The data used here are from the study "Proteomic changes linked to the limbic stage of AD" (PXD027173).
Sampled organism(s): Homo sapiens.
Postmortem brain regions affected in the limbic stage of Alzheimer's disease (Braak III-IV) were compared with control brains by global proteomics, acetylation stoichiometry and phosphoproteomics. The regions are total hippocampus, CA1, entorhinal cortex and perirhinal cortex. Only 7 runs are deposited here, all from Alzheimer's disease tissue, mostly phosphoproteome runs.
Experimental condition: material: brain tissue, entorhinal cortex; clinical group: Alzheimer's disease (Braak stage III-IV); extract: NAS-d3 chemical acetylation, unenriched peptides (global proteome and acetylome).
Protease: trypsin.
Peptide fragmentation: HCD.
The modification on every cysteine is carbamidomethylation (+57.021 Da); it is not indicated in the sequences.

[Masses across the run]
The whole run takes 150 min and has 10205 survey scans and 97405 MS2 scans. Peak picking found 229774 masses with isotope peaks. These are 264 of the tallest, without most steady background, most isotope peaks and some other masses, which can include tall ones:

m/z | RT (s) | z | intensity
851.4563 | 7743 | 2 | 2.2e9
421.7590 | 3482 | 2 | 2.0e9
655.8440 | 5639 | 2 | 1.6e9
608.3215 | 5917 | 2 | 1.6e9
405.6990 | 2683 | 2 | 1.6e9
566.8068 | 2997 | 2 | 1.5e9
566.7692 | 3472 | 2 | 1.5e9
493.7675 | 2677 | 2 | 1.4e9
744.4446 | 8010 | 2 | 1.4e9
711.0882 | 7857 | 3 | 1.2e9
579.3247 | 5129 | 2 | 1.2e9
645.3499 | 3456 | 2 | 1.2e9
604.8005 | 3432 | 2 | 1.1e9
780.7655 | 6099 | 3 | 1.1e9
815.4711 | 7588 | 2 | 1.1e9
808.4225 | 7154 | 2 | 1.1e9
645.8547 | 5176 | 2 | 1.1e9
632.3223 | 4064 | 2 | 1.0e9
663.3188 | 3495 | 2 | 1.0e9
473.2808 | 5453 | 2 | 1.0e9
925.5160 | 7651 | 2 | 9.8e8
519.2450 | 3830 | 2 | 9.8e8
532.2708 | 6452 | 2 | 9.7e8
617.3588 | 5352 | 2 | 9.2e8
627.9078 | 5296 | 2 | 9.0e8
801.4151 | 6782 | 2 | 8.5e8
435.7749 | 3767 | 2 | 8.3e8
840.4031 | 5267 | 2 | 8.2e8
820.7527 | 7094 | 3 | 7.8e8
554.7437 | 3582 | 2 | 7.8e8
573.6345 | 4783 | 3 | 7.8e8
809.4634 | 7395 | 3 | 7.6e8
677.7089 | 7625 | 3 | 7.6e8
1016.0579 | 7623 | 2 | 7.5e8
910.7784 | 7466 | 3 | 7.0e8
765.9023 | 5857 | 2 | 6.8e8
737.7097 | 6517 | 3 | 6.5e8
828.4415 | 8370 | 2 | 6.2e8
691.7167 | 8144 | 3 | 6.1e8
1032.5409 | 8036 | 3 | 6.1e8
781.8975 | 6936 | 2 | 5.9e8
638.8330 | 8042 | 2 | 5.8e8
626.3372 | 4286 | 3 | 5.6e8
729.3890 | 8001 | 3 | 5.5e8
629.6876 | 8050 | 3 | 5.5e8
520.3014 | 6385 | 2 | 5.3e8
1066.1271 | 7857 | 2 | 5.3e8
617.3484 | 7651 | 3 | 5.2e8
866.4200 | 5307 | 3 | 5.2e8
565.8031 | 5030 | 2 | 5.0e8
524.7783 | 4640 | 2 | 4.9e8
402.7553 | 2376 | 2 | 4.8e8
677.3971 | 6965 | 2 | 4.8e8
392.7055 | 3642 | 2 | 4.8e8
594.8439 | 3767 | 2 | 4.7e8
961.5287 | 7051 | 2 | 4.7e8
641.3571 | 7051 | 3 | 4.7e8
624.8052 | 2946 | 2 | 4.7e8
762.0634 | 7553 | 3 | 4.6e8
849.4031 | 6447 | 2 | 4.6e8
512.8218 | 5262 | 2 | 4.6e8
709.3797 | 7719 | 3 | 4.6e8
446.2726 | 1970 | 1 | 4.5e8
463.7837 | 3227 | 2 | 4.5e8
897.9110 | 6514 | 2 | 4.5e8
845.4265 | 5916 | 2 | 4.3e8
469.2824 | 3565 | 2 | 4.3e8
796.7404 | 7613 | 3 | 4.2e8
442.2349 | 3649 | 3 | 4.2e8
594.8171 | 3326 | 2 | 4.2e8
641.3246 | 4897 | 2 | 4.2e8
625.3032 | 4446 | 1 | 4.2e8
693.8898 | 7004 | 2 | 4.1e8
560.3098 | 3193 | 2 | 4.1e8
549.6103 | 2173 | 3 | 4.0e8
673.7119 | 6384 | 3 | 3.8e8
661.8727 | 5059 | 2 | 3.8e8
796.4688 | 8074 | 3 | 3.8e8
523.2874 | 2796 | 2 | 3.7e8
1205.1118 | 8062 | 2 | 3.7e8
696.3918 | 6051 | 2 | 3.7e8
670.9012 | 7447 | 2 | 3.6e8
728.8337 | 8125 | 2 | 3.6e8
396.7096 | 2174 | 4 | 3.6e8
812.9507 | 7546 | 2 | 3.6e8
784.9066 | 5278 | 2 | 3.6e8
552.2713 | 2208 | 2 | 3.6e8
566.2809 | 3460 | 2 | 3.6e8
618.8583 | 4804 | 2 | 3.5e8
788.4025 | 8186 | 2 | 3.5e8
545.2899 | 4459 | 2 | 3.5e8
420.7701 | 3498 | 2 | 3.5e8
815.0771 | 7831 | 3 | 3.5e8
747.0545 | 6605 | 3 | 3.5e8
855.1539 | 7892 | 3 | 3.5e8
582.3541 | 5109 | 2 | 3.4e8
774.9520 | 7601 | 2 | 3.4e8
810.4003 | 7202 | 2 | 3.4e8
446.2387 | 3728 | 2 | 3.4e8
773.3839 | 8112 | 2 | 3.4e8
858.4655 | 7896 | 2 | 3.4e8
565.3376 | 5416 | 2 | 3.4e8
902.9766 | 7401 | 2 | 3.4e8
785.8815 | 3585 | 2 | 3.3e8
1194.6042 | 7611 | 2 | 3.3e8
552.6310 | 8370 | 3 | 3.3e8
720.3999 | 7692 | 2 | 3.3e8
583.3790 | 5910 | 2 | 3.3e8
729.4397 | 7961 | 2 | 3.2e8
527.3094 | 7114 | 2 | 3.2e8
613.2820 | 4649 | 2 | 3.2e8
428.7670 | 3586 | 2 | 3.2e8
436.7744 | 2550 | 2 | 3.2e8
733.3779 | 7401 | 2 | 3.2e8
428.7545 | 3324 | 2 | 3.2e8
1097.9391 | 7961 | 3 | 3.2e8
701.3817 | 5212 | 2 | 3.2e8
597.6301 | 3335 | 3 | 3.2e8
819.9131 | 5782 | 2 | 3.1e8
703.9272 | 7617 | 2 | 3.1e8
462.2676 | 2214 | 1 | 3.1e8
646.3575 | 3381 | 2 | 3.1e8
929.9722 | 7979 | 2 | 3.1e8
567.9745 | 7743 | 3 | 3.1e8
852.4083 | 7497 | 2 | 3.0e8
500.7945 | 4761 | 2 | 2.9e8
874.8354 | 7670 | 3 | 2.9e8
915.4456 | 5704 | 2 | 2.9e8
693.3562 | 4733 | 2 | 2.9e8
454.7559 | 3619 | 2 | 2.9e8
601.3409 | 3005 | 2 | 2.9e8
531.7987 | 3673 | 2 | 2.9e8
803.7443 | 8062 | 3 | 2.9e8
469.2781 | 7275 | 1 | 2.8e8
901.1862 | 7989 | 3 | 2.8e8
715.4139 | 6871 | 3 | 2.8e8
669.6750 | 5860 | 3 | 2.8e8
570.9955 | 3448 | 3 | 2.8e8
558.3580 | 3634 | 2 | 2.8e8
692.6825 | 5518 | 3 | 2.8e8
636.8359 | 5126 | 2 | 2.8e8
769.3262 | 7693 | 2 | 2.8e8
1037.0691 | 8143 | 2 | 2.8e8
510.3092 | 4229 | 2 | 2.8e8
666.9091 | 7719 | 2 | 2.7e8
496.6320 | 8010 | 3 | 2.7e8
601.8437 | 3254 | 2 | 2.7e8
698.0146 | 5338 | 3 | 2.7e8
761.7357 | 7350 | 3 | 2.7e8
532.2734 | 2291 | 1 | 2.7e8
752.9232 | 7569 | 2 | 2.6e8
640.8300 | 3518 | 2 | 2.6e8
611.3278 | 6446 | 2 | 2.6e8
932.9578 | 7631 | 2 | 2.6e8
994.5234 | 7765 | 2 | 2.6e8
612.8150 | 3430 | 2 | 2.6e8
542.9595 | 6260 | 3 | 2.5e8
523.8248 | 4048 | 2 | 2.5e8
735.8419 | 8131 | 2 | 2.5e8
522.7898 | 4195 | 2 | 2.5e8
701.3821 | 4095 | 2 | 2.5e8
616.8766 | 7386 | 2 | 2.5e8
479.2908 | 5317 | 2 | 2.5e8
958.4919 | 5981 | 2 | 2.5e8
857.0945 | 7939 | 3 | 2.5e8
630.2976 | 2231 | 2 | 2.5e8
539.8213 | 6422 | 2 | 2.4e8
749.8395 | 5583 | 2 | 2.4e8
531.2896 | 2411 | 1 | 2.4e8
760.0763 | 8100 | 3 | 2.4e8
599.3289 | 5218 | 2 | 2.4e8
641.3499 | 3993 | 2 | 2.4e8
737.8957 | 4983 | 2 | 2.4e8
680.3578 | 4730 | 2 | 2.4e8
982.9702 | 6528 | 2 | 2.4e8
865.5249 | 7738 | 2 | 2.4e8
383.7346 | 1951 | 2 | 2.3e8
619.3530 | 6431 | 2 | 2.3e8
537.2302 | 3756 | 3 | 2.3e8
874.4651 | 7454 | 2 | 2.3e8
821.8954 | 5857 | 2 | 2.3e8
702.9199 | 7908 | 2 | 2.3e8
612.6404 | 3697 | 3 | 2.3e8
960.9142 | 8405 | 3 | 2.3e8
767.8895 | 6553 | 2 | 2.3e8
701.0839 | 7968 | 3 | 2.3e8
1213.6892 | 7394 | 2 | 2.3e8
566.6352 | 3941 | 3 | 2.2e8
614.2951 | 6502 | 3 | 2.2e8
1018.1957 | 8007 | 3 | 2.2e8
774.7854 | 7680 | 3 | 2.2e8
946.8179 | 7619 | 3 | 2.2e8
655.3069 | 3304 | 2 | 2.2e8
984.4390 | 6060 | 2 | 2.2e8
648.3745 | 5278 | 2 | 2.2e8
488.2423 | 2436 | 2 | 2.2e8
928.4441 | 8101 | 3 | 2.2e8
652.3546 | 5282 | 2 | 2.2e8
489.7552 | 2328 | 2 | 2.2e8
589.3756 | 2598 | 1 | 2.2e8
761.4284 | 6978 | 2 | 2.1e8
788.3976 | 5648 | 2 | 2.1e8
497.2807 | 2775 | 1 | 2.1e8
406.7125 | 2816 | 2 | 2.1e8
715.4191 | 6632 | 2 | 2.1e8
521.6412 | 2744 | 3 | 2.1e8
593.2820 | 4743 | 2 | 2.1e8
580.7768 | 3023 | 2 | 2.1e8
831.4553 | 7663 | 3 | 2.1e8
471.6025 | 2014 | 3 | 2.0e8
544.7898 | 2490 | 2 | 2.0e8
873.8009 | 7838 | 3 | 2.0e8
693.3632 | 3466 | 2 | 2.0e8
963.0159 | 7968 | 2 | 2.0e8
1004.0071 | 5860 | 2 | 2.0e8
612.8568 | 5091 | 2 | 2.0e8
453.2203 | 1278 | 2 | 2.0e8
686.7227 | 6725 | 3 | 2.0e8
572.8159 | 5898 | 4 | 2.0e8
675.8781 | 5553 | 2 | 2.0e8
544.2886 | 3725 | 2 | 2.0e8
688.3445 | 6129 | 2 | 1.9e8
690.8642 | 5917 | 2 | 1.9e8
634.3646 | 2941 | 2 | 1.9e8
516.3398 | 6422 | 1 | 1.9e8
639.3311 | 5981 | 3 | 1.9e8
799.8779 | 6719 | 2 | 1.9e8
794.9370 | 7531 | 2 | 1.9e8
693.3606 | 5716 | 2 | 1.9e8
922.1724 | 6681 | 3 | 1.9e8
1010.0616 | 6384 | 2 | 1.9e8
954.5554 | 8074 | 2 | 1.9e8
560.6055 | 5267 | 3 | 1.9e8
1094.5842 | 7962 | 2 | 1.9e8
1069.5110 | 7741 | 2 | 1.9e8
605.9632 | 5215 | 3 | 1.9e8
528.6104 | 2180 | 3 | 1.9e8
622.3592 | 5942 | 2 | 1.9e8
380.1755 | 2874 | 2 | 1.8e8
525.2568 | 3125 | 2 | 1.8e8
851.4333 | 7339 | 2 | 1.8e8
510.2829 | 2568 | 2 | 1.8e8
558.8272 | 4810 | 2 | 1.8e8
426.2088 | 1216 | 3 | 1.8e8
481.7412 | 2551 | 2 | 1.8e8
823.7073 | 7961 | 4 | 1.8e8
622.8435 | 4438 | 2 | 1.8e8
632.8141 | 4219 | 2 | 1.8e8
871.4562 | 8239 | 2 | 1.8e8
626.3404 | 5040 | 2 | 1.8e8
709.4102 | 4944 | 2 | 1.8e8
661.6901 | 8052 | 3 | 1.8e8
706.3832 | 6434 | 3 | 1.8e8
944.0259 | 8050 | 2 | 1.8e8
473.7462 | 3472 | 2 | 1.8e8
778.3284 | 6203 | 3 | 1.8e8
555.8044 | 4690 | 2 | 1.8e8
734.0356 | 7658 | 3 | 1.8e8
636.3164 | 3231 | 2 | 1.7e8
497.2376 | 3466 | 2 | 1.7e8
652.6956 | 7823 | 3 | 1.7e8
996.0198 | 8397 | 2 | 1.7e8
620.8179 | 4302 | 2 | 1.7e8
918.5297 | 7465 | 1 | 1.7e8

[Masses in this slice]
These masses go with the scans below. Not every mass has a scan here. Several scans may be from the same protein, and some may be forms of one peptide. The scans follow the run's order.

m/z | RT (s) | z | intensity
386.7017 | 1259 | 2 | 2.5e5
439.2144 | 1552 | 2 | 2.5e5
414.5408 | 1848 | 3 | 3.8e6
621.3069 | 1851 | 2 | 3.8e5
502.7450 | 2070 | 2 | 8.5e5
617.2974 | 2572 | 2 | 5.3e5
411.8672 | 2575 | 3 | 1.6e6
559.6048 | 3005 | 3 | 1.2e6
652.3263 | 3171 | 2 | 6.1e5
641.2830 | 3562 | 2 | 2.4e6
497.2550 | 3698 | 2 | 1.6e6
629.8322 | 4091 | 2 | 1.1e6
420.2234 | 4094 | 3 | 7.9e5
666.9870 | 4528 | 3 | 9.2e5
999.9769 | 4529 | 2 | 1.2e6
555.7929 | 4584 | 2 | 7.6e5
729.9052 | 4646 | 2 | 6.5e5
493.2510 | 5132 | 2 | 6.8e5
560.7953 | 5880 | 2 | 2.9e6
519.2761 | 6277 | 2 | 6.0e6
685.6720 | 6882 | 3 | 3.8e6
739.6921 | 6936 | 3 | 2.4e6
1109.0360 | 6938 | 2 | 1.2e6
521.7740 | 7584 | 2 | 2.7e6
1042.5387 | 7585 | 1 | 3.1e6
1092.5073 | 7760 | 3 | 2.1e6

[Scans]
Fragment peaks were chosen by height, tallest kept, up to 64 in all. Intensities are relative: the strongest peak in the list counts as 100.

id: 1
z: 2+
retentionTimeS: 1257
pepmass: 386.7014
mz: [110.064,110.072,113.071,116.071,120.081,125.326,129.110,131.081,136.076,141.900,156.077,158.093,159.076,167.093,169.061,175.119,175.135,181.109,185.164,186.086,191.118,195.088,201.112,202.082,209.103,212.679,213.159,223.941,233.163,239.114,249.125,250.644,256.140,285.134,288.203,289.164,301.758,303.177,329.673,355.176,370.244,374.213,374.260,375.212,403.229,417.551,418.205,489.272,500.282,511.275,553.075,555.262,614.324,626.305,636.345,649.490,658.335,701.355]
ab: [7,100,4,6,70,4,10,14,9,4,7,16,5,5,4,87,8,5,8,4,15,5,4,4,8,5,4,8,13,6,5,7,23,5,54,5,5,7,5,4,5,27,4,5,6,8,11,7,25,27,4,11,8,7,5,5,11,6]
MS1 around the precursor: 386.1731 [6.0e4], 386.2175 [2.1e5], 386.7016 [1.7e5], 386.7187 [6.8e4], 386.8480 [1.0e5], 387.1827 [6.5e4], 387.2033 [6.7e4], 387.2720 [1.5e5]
Putative peptide: ASNPDLR (99%)
From: TRAF2 and NCK-interacting protein kinase (TNIK, Q9UKE5) (or a close relative)
Peak identities:
mz,ion
131.081,a2
158.093,y1-NH3
159.076,b2
175.119,y1
250.644,y4²⁺
288.203,y2
403.229,y3
500.282,y4
614.324,y5
701.355,y6

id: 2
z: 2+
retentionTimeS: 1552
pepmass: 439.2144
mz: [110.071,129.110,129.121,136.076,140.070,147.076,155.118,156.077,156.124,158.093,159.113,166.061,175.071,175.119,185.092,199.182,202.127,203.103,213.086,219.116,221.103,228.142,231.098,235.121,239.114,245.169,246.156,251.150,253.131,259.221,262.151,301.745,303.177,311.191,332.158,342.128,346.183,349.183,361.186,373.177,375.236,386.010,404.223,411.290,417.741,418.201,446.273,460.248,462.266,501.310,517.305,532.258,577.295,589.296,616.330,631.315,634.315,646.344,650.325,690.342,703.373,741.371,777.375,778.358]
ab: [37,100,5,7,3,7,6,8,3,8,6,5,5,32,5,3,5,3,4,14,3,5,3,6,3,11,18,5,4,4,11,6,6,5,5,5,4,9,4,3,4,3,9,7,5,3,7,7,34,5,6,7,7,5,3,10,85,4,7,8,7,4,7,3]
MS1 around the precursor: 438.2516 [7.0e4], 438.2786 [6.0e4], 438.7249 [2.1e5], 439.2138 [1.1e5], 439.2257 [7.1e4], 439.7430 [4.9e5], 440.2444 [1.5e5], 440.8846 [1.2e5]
Putative peptide: VM[Oxidation]VNQDR (90%)
From: Kinesin-like protein KIF21A (KIF21A, Q7Z4S6)
Peak identities:
mz,ion
158.093,y1-NH3
175.119,y1
219.116,a2
346.183,b3
418.201,y3
532.258,y4
631.315,y5
778.358,y6

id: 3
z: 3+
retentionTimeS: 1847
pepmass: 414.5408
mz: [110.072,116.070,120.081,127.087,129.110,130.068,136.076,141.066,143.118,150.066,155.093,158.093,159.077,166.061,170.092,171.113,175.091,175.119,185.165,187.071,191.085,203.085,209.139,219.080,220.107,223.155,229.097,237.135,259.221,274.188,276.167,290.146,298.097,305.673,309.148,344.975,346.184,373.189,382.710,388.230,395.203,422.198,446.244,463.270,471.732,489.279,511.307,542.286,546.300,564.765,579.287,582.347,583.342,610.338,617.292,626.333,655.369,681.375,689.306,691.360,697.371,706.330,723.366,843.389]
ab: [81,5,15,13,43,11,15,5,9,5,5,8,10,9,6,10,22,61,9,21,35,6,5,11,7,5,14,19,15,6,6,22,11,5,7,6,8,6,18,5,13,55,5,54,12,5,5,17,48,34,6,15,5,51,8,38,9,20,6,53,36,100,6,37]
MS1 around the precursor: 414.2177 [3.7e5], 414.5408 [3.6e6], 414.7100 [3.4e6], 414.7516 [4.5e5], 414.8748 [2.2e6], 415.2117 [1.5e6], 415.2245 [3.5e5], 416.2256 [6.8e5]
Putative peptide: LGEVHCGTNVR (99%)
From: Protein-arginine deiminase type-2 (PADI2, Q9Y2J8)
Peak identities:
mz,ion
110.072,Imm-H
143.118,a2
158.093,y1-NH3
171.113,b2
175.119,y1
274.188,y2
388.230,y3
422.198,y7²⁺
471.732,y8²⁺
489.279,y4
546.300,y5
564.765,y10²⁺
689.306,y6-NH3
706.330,y6
843.389,y7

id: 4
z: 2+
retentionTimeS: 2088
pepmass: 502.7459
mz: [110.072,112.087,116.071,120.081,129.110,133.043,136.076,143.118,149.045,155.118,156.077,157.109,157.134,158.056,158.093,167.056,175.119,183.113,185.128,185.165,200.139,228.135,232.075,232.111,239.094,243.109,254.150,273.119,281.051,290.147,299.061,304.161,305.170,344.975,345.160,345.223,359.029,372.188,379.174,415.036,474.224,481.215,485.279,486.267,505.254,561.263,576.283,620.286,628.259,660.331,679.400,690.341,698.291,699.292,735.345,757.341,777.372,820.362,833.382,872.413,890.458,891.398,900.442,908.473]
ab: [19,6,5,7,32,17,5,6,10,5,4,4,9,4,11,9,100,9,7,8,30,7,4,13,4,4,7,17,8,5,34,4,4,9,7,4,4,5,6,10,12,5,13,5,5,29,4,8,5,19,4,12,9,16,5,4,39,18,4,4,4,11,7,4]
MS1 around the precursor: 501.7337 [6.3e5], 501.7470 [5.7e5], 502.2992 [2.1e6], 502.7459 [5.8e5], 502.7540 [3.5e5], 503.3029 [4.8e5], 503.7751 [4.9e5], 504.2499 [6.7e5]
Putative peptide: IACVSPSDR (99%)
From: Kinesin-like protein KIF21A (KIF21A, Q7Z4S6) (or a close relative)
Peak identities:
mz,ion
112.087,Imm-R-NH3
133.043,Imm-C(cam)
157.109,y1-H2O
157.134,a2
158.093,y1-NH3
175.119,y1
185.128,b2
273.119,y2-NH3
290.147,y2
345.160,b3
561.263,y5
660.331,y6
820.362,y7
891.398,y8

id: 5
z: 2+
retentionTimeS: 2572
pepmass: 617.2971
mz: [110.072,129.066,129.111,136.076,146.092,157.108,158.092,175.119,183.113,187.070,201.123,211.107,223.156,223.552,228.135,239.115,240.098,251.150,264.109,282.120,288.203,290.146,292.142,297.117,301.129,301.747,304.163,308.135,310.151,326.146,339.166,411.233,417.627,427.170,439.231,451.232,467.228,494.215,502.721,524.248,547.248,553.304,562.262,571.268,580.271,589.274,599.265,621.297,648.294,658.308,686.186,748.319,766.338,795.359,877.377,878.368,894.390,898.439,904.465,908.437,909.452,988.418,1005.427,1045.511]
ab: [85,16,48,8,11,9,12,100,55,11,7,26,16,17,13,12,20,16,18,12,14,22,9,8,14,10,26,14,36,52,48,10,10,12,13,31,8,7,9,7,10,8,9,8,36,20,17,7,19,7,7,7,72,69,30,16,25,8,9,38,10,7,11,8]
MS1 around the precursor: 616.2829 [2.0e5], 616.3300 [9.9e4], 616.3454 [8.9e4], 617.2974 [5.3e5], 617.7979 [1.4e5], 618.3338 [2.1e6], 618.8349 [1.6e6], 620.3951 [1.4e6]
Putative peptide: STHIFTAADDR (99%)
From: Kinesin-like protein KIF21A (KIF21A, Q7Z4S6)
Peak identities:
mz,ion
110.072,Imm-H
157.108,y1-H2O
158.092,y1-NH3
175.119,y1
290.146,y2
308.135,b3-H2O
326.146,b3
411.233,a4
439.231,b4
547.248,y5
648.294,y6
795.359,y7
1045.511,y9

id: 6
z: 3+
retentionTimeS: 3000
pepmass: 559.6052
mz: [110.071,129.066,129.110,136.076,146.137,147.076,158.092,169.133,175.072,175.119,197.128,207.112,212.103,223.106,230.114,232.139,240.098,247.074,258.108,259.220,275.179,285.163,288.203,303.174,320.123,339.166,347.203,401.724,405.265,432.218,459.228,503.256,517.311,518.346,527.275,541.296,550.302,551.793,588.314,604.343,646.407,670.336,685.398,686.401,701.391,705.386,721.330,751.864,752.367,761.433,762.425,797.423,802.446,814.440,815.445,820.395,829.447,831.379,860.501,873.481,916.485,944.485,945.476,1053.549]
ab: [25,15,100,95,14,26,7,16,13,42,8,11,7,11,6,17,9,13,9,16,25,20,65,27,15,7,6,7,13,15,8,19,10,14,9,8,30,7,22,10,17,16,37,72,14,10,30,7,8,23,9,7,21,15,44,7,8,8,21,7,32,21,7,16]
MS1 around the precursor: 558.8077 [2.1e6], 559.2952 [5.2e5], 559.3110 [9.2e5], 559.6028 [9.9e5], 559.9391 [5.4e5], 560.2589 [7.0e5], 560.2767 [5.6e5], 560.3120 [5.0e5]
Putative peptide: SSYASQHSQLGQDLR (99%)
From: Plakophilin-4 (PKP4, Q99569)
Peak identities:
mz,ion
110.071,Imm-H
136.076,Imm-Y
147.076,a2
158.092,y1-NH3
175.072,b2
175.119,y1
288.203,y2
320.123,b3-H2O
527.275,y9²⁺
588.314,y5
670.336,y12²⁺
701.391,y6
751.864,y13²⁺
752.367,y13²⁺ 13C
829.447,y7
916.485,y8
1053.549,y9

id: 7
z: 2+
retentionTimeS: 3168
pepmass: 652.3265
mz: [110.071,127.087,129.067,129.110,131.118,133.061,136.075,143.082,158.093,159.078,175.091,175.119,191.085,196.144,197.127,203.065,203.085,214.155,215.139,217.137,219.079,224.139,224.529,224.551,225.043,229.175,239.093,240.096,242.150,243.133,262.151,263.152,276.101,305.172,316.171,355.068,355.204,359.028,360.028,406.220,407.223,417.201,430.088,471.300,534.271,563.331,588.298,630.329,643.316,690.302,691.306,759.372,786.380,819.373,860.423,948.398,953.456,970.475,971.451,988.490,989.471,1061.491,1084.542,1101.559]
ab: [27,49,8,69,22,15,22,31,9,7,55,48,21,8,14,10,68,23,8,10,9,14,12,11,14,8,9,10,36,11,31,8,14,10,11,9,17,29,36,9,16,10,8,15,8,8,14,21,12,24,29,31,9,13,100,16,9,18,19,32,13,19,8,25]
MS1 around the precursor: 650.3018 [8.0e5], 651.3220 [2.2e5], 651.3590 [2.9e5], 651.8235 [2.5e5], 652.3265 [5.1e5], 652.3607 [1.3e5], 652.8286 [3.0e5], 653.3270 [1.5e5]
Putative peptide: AMLQTENNNLR (99%)
From: Kinesin-like protein KIF21A (KIF21A, Q7Z4S6)
Peak identities:
mz,ion
158.093,y1-NH3
175.091,a2
175.119,y1
203.085,b2
316.171,b3
630.329,y5
643.316,parent-H2O²⁺
759.372,y6
860.423,y7
970.475,y8-H2O
971.451,y8-NH3
988.490,y8
1084.542,y9-NH3
1101.559,y9

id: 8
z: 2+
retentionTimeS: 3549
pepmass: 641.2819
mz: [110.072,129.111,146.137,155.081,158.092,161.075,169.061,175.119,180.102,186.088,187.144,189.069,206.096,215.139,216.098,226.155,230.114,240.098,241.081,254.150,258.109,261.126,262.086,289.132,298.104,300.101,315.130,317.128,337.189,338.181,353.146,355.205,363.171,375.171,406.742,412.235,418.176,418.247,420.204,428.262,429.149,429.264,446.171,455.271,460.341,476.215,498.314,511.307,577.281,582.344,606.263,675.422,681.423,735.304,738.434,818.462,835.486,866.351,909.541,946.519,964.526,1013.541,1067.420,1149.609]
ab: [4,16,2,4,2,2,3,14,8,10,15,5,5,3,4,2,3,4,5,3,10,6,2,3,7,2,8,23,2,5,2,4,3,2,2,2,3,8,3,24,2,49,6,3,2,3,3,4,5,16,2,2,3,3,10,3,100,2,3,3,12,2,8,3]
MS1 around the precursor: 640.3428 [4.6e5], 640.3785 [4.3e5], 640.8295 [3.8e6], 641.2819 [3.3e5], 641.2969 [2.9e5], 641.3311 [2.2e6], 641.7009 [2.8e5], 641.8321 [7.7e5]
Putative peptide: TISNMEADMNR (75%) / none of these (25%)
From: Kinesin-like protein KIF21A (KIF21A, Q7Z4S6), if the peptide is right
Peak identities:
mz,ion
158.092,y1-NH3
175.119,y1
187.144,a2
215.139,b2
420.204,y3
606.263,y5
735.304,y6
866.351,y7
1067.420,y9

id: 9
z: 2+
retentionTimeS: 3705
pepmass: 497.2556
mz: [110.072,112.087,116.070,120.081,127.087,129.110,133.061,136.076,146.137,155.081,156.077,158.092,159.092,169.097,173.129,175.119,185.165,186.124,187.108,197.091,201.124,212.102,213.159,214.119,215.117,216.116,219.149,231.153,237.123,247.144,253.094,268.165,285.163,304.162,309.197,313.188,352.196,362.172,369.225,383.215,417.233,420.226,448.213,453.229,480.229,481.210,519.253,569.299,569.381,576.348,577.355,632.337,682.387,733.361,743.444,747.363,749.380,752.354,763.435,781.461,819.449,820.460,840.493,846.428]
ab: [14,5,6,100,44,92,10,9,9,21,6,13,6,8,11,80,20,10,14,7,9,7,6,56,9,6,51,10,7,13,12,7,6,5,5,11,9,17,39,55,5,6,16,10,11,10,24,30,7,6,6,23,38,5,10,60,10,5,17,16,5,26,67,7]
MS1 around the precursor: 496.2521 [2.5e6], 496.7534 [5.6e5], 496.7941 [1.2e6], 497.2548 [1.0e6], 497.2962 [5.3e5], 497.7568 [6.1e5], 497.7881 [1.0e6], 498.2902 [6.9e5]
Putative peptide: FVDLAGSER (99%)
From: Kinesin-like protein KIF21A (KIF21A, Q7Z4S6) (or a close relative)
Peak identities:
mz,ion
112.087,Imm-R-NH3
120.081,Imm-F
158.092,y1-NH3
175.119,y1
219.149,a2
247.144,b2
304.162,y2
362.172,b3
448.213,y4
519.253,y5
632.337,y6
747.363,y7
846.428,y8

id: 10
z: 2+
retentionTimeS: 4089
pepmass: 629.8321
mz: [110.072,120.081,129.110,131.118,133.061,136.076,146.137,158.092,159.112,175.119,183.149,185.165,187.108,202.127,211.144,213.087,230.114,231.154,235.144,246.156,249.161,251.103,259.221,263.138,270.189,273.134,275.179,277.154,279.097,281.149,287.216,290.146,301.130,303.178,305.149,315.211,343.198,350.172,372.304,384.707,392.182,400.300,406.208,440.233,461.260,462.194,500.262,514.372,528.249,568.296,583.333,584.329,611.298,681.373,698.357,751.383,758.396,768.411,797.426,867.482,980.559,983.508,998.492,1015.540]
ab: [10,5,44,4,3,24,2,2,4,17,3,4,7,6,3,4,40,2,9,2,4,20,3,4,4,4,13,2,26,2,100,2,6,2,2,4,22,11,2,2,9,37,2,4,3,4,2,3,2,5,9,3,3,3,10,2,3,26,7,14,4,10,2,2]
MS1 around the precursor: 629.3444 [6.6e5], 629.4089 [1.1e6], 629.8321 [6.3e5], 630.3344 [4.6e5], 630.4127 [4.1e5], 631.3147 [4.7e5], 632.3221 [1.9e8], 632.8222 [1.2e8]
Putative peptide: DYLVSLQHQR (99%)
From: TRAF2 and NCK-interacting protein kinase (TNIK, Q9UKE5)
Peak identities:
mz,ion
110.072,Imm-H
136.076,Imm-Y
158.092,y1-NH3
175.119,y1
251.103,a2
279.097,b2
303.178,y2
384.707,y6²⁺
392.182,b3
440.233,y3
568.296,y4
681.373,y5
751.383,y6-NH3
768.411,y6
867.482,y7
980.559,y8

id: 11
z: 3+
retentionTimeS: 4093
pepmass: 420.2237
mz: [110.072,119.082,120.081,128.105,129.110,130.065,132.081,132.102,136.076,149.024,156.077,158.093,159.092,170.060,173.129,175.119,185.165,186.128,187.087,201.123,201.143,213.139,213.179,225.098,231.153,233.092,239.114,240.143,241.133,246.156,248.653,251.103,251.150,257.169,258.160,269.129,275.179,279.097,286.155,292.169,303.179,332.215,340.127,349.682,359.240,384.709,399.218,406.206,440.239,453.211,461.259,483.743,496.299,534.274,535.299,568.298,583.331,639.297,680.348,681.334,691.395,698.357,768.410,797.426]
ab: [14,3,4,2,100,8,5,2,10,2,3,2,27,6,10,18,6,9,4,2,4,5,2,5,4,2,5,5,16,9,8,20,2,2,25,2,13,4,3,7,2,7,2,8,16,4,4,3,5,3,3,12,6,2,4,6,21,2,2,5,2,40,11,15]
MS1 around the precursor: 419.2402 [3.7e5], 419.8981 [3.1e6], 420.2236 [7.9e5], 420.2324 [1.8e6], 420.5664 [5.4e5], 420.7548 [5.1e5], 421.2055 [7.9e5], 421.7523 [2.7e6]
The same neutral mass as scan 10, at another charge and at about the same time. Shared peaks include scan 10's b2, y1, y2, y3, y4, y6 and y6²⁺.
Putative peptide: DYLVSLQHQR (99%)
From: TRAF2 and NCK-interacting protein kinase (TNIK, Q9UKE5)
Peak identities:
mz,ion
110.072,Imm-H
136.076,Imm-Y
158.093,y1-NH3
175.119,y1
251.103,a2
279.097,b2
286.155,y2-NH3
303.179,y2
384.709,y6²⁺
440.239,y3
568.298,y4
768.410,y6

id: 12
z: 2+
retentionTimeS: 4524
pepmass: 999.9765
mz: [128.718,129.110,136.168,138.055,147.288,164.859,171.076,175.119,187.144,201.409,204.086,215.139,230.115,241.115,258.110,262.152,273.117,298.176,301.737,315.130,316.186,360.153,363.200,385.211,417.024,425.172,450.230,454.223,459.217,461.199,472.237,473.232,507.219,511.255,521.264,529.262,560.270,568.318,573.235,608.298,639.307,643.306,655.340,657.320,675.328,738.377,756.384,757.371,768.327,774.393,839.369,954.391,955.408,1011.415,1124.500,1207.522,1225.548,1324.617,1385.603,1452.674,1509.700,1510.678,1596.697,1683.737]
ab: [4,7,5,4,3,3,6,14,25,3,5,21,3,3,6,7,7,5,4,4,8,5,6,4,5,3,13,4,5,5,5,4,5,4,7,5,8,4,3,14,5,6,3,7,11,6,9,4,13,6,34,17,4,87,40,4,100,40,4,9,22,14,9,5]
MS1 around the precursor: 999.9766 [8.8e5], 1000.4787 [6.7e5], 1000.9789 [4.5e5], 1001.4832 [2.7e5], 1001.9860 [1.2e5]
Putative peptide: TLTSSGQVTLGDACSASTSR (99%)
From: Kinesin-like protein KIF21A (KIF21A, Q7Z4S6)
Peak identities:
mz,ion
175.119,y1
187.144,a2
215.139,b2
262.152,y2
273.117,internal SGQ
298.176,b3-H2O
316.186,b3
360.153,internal SSGQ
363.200,y3
385.211,b4-H2O
450.230,y4
472.237,b5-H2O
521.264,y5
529.262,b6-H2O
608.298,y6
657.320,b7-H2O
675.328,b7
756.384,b8-H2O
757.371,b8-NH3
768.327,y7
774.393,b8
839.369,y8
954.391,y9
1011.415,y10
1124.500,y11
1207.522,y12-H2O
1225.548,y12
1324.617,y13
1452.674,y14
1509.700,y15
1683.737,y17

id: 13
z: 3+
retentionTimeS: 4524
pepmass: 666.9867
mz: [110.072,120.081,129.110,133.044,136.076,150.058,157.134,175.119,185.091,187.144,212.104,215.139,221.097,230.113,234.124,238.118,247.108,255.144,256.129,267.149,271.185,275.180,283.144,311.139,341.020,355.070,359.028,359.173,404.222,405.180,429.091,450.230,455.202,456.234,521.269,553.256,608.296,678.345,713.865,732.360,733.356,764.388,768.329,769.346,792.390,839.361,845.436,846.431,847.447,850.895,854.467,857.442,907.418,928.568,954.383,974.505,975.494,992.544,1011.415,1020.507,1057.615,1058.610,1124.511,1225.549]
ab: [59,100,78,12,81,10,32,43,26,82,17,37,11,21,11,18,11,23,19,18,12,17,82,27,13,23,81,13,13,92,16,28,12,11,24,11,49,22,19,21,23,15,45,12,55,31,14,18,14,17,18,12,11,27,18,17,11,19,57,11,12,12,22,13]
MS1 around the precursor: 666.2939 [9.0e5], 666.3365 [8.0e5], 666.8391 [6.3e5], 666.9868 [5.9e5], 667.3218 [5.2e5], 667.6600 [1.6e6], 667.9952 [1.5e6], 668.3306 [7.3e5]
Same neutral mass as scan 12, at another charge and at about the same time. The peaks in common include that scan's y1, y4, y5, y6, y7, y8, y10 and y12.
Putative peptide: TLTSSGQVTLGDACSASTSR (99%)
From: Kinesin-like protein KIF21A (KIF21A, Q7Z4S6)
Peak identities:
mz,ion
133.044,Imm-C(cam)
175.119,y1
187.144,a2
215.139,b2
450.230,y4
521.269,y5
608.296,y6
768.329,y7
839.361,y8
857.442,b9-H2O
1011.415,y10
1225.549,y12

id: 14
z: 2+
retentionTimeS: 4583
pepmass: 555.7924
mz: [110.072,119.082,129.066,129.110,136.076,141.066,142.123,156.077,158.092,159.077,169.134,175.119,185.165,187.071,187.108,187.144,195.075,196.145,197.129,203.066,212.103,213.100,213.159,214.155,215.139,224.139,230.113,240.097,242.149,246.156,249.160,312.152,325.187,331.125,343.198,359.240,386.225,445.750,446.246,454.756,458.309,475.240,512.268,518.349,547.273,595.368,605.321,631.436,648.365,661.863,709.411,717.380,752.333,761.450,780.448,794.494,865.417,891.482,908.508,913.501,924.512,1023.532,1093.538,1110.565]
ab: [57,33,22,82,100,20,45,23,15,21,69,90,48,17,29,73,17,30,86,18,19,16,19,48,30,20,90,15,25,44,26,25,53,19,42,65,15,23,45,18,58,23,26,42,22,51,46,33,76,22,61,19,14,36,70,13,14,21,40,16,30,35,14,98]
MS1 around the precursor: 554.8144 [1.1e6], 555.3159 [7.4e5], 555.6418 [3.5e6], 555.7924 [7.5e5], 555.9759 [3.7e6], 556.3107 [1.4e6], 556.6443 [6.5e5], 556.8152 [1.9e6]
Putative peptide: SDQANHVLAR (90%)
From: Kinesin-like protein KIF21A (KIF21A, Q7Z4S6)
Peak identities:
mz,ion
110.072,Imm-H
158.092,y1-NH3
175.119,y1
203.066,b2
246.156,y2
331.125,b3
359.240,y3
446.246,y8-NH3²⁺
454.756,y8²⁺
458.309,y4
512.268,y9²⁺
547.273,parent-NH3²⁺
595.368,y5
709.411,y6
752.333,b7
780.448,y7
865.417,b8
891.482,y8-NH3
908.508,y8
1023.532,y9
1110.565,parent

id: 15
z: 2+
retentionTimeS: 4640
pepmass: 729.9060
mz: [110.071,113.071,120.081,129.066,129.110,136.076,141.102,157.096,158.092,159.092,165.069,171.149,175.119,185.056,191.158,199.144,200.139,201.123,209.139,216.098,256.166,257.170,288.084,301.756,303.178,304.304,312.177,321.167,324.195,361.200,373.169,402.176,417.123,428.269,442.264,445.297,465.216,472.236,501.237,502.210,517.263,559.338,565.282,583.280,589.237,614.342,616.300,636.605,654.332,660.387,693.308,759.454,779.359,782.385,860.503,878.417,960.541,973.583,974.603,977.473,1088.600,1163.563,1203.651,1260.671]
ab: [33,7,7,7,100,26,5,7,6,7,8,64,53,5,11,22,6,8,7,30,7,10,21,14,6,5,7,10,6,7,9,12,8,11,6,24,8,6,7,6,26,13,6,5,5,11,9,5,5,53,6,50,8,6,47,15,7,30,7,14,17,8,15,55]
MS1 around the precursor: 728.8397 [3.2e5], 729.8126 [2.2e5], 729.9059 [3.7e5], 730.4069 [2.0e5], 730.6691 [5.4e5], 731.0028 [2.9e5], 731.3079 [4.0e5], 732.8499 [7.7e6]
Putative peptide: no reliable match

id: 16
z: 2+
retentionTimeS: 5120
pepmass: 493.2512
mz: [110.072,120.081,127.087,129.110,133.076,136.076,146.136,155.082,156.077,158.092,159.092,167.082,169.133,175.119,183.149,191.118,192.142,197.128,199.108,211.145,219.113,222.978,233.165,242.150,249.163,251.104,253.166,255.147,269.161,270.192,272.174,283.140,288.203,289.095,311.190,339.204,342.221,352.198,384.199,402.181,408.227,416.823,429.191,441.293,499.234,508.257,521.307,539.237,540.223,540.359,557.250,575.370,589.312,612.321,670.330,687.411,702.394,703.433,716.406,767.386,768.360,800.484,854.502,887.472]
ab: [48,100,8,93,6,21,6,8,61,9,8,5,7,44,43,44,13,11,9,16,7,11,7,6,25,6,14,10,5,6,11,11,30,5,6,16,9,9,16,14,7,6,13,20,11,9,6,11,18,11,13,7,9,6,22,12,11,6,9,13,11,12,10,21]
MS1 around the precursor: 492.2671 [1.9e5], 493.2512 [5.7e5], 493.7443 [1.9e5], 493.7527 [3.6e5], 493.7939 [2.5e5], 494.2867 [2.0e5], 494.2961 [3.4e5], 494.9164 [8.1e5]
Putative peptide: AFPLQCIH (99%)
From: Kinesin-like protein KIF21A (KIF21A, Q7Z4S6)
Peak identities:
mz,ion
110.072,Imm-H
120.081,Imm-F
156.077,y1
191.118,a2
219.113,b2
269.161,y2
339.204,internal PLQ
384.199,y6²⁺
402.181,internal LQC
429.191,y3
499.234,internal PLQC
539.237,y4-H2O
540.223,y4-NH3
557.250,y4
612.321,internal PLQCI
670.330,y5
767.386,y6

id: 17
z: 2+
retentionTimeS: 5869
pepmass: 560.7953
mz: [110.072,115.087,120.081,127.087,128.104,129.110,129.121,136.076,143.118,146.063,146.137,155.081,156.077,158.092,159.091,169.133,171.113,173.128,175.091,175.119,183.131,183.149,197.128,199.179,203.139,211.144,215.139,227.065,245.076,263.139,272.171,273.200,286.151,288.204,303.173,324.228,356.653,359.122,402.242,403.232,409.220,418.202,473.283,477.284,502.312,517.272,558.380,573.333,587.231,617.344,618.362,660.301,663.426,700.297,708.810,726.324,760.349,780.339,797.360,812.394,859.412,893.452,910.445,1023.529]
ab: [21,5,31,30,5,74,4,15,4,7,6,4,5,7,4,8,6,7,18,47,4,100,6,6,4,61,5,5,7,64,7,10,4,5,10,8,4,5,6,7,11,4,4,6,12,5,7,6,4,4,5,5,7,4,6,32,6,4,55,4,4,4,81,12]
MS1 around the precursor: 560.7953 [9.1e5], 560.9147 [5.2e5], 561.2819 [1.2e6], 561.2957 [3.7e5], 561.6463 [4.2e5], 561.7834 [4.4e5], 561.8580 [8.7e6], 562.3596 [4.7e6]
Putative peptide: PIIAGMEFSR (99%)
From: Sphingosine 1-phosphate receptor 1 (S1PR1, P21453)
Peak identities:
mz,ion
120.081,Imm-F
158.092,y1-NH3
175.119,y1
183.149,a2
211.144,b2
324.228,b3
409.220,y3
726.324,y6
780.339,y7-NH3
797.360,y7
910.445,y8
1023.529,y9

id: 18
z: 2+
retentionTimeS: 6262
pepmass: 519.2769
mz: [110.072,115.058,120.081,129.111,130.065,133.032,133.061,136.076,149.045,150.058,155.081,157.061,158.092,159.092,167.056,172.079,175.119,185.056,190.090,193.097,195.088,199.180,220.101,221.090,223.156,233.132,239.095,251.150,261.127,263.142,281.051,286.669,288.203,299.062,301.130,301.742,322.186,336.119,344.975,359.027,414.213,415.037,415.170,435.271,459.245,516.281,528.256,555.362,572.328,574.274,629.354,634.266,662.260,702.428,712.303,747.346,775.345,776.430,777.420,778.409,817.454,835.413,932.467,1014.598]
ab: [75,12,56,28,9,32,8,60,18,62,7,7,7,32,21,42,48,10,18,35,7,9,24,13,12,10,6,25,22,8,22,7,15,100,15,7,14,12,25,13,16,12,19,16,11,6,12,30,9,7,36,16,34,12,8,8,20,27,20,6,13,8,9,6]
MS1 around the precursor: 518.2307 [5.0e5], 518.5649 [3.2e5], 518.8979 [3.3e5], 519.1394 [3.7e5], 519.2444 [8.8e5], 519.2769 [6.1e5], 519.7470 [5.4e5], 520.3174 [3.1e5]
Putative peptide: GYDFPAVLR (70%) / none of these (30%)
From: EH domain-containing protein 2 (EHD2, Q9NZN4), if the peptide is right
Peak identities:
mz,ion
120.081,Imm-F
136.076,Imm-Y
158.092,y1-NH3
175.119,y1
193.097,a2
221.090,b2
288.203,y2
336.119,b3
555.362,y5
702.428,y6
817.454,y7

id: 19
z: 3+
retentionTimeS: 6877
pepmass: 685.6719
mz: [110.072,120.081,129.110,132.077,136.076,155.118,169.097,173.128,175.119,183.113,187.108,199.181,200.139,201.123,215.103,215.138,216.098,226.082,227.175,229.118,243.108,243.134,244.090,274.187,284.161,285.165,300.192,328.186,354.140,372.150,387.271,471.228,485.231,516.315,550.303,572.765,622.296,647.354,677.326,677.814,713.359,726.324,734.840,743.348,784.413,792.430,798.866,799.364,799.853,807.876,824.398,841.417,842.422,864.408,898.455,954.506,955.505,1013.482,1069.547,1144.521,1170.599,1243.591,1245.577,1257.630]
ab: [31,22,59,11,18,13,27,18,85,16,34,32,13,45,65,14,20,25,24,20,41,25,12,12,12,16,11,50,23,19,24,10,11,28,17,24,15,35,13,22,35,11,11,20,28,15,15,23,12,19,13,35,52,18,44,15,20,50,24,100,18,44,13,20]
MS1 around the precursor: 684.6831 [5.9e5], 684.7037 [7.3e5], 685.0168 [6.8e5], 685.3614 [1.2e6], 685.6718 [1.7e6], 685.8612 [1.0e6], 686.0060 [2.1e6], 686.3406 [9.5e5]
Putative peptide: VDILENQVMDNHMELVR (99%)
From: Glutathione S-transferase Mu 5 (GSTM5, P46439)
Peak identities:
mz,ion
110.072,Imm-H
175.119,y1
187.108,a2
199.181,internal IL-CO
201.123,internal DI-CO
215.103,b2
215.138,internal LE-CO
216.098,internal EN-CO
226.082,internal EN-H2O
227.175,internal IL
229.118,internal DI
243.108,internal NQ
243.134,internal LE
244.090,internal EN
274.187,y2
300.192,a3
328.186,b3
354.140,internal ENQ-H2O
372.150,internal ENQ
387.271,y3
516.315,y4
572.765,y9²⁺
622.296,y10²⁺
647.354,y5
677.326,y11-H2O²⁺
677.814,y11-NH3²⁺
734.840,y12-NH3²⁺
743.348,y12²⁺
784.413,y6
798.866,y13-H2O²⁺
799.364,y13-NH3²⁺
807.876,y13²⁺
864.408,y14²⁺
898.455,y7
1013.482,y8
1144.521,y9
1243.591,y10

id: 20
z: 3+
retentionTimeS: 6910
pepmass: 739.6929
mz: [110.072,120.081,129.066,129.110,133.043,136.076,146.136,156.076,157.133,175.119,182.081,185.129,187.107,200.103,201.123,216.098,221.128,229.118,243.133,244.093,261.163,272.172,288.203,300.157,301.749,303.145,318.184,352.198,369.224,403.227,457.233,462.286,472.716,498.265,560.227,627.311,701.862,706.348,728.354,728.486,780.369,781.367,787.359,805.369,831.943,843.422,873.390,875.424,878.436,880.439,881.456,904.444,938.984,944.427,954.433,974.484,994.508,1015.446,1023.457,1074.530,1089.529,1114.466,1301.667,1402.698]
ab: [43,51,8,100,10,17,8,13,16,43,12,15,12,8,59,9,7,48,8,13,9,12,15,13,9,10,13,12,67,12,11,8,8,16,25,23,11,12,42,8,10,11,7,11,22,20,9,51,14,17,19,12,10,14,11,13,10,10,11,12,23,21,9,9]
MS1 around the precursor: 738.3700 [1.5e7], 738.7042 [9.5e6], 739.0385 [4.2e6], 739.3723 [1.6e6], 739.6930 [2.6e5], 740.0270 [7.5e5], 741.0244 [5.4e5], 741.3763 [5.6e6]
Putative peptide: ALQSGQCAGAALDVFTEEPPR (99%)
From: D-3-phosphoglycerate dehydrogenase (PHGDH, O43175)
Peak identities:
mz,ion
120.081,Imm-F
133.043,Imm-C(cam)
157.133,a2
175.119,y1
185.129,b2
200.103,internal AGA
272.172,y2
300.157,internal ALD
352.198,y3-NH3
369.224,y3
457.233,b5
498.265,y4
627.311,y5
728.354,y6
873.390,b9
875.424,y7
944.427,b10
974.484,y8
1015.446,b11
1089.529,y9

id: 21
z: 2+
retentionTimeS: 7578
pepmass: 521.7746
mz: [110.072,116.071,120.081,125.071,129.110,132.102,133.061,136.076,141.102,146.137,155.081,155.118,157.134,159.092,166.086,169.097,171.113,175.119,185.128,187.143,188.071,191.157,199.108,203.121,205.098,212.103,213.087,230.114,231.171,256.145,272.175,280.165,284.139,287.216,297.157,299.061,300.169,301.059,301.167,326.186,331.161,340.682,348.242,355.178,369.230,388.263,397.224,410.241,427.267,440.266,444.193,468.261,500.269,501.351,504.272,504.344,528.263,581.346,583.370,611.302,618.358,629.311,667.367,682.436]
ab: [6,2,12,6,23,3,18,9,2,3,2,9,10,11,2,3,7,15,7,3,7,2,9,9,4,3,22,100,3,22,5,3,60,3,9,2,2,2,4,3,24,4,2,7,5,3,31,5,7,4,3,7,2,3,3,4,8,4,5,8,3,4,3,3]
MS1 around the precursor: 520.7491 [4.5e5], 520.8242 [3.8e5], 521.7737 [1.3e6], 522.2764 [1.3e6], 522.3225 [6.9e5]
Putative peptide: IAPWIMTPN (99%)
From: Protein-arginine deiminase type-2 (PADI2, Q9Y2J8)
Peak identities:
mz,ion
133.061,y1
157.134,a2
159.092,Imm-W
185.128,b2
212.103,y2-H2O
213.087,y2-NH3
230.114,y2
331.161,y3
355.178,internal APW
397.224,internal PWI
440.266,a4
444.193,y4-H2O
468.261,b4
528.263,internal PWIM
581.346,b5
629.311,internal PWIMT

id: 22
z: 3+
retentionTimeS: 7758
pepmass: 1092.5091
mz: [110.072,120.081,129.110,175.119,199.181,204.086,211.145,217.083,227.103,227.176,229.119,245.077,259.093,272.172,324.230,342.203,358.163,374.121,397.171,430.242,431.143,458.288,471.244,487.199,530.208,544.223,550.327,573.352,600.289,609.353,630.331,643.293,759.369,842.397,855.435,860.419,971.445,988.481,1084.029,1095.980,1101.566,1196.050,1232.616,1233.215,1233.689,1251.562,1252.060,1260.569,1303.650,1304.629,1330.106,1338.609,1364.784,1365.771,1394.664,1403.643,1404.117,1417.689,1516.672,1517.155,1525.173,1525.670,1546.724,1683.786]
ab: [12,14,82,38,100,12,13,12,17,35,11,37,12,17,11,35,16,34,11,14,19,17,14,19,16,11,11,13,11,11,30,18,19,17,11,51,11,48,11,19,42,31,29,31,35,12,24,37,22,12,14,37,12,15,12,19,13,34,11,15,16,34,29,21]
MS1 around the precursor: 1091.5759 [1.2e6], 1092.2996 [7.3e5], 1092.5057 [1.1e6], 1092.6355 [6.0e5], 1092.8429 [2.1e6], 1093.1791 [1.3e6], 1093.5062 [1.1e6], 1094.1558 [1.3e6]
Compared with scan 7, the neutral mass is about 1971.87 Da heavier. Shared peaks include that scan's y1, y5, y6, y7, y8 and y9.
Putative peptide: IIDEEGVESINDMFHENAMLQTENNNLR (99%)
From: Kinesin-like protein KIF21A (KIF21A, Q7Z4S6)
Peak identities:
mz,ion
110.072,Imm-H
120.081,Imm-F
175.119,y1
199.181,a2
217.083,internal ES
227.176,b2
229.119,internal ID
245.077,internal DE
259.093,internal EE
342.203,b3
358.163,internal IDE
374.121,internal DEE
431.143,internal DEEG
471.244,b4
600.289,b5
630.331,y5
759.369,y6
842.397,y14²⁺
860.419,y7
971.445,y8-NH3
988.481,y8
1095.980,y18²⁺
1101.566,y9
1196.050,y20²⁺
1232.616,y10
1251.562,y21-H2O²⁺
1252.060,y21-NH3²⁺
1260.569,y21²⁺
1303.650,y11
1330.106,y23-NH3²⁺
1338.609,y23²⁺
1417.689,y12
1516.672,y26-NH3²⁺
1525.173,y26²⁺
1525.670,y26²⁺ 13C
1546.724,y13
1683.786,y14

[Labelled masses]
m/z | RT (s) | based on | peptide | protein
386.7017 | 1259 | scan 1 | ASNPDLR | TNIK (or a close relative)
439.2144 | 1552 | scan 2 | VM[Oxidation]VNQDR | KIF21A
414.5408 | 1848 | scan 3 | LGEVHCGTNVR | PADI2
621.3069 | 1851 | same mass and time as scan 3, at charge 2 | LGEVHCGTNVR | PADI2
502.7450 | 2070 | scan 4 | IACVSPSDR | KIF21A (or a close relative)
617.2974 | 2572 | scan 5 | STHIFTAADDR | KIF21A
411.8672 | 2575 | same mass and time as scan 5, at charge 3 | STHIFTAADDR | KIF21A
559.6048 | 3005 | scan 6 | SSYASQHSQLGQDLR | PKP4
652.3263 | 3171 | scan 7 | AMLQTENNNLR | KIF21A
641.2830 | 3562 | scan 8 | TISNMEADMNR (uncertain) | KIF21A, if the peptide is right
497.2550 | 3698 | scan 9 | FVDLAGSER | KIF21A (or a close relative)
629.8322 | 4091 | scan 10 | DYLVSLQHQR | TNIK
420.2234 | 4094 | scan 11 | DYLVSLQHQR | TNIK
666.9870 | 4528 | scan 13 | TLTSSGQVTLGDACSASTSR | KIF21A
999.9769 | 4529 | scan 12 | TLTSSGQVTLGDACSASTSR | KIF21A
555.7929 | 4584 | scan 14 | SDQANHVLAR | KIF21A
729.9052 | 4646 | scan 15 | unknown | -
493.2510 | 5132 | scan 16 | AFPLQCIH | KIF21A
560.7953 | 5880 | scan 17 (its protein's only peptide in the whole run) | PIIAGMEFSR | S1PR1 (rests on one peptide)
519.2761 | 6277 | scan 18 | GYDFPAVLR (uncertain) | EHD2, if the peptide is right
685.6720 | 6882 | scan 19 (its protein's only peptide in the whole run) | VDILENQVMDNHMELVR | GSTM5 (rests on one peptide)
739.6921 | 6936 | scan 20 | ALQSGQCAGAALDVFTEEPPR | PHGDH
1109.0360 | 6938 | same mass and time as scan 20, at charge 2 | ALQSGQCAGAALDVFTEEPPR | PHGDH
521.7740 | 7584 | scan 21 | IAPWIMTPN | PADI2
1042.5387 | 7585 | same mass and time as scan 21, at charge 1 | IAPWIMTPN | PADI2
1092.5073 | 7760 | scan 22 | IIDEEGVESINDMFHENAMLQTENNNLR | KIF21A

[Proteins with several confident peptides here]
- Scans 1, 10 and 11: 2 peptides of TRAF2 and NCK-interacting protein kinase (TNIK, Q9UKE5). These scans cover residues 498-507 and 706-712 of its 1360 residues. 1 of the peptides could also come from a close relative.
- Scans 2, 4, 5, 7, 9, 12, 13, 14, 16 and 22: 9 peptides of Kinesin-like protein KIF21A (KIF21A, Q7Z4S6). These scans cover residues 272-280, 345-353, 375-381, 409-436, 458-467, 1334-1341, 1424-1443 and 1636-1646 of its 1674 residues. 2 of the peptides could also come from a close relative. Scan 8 may belong here too.
- Scans 3 and 21: 2 peptides of Protein-arginine deiminase type-2 (PADI2, Q9Y2J8). These scans cover residues 294-302 and 642-652 of its 665 residues.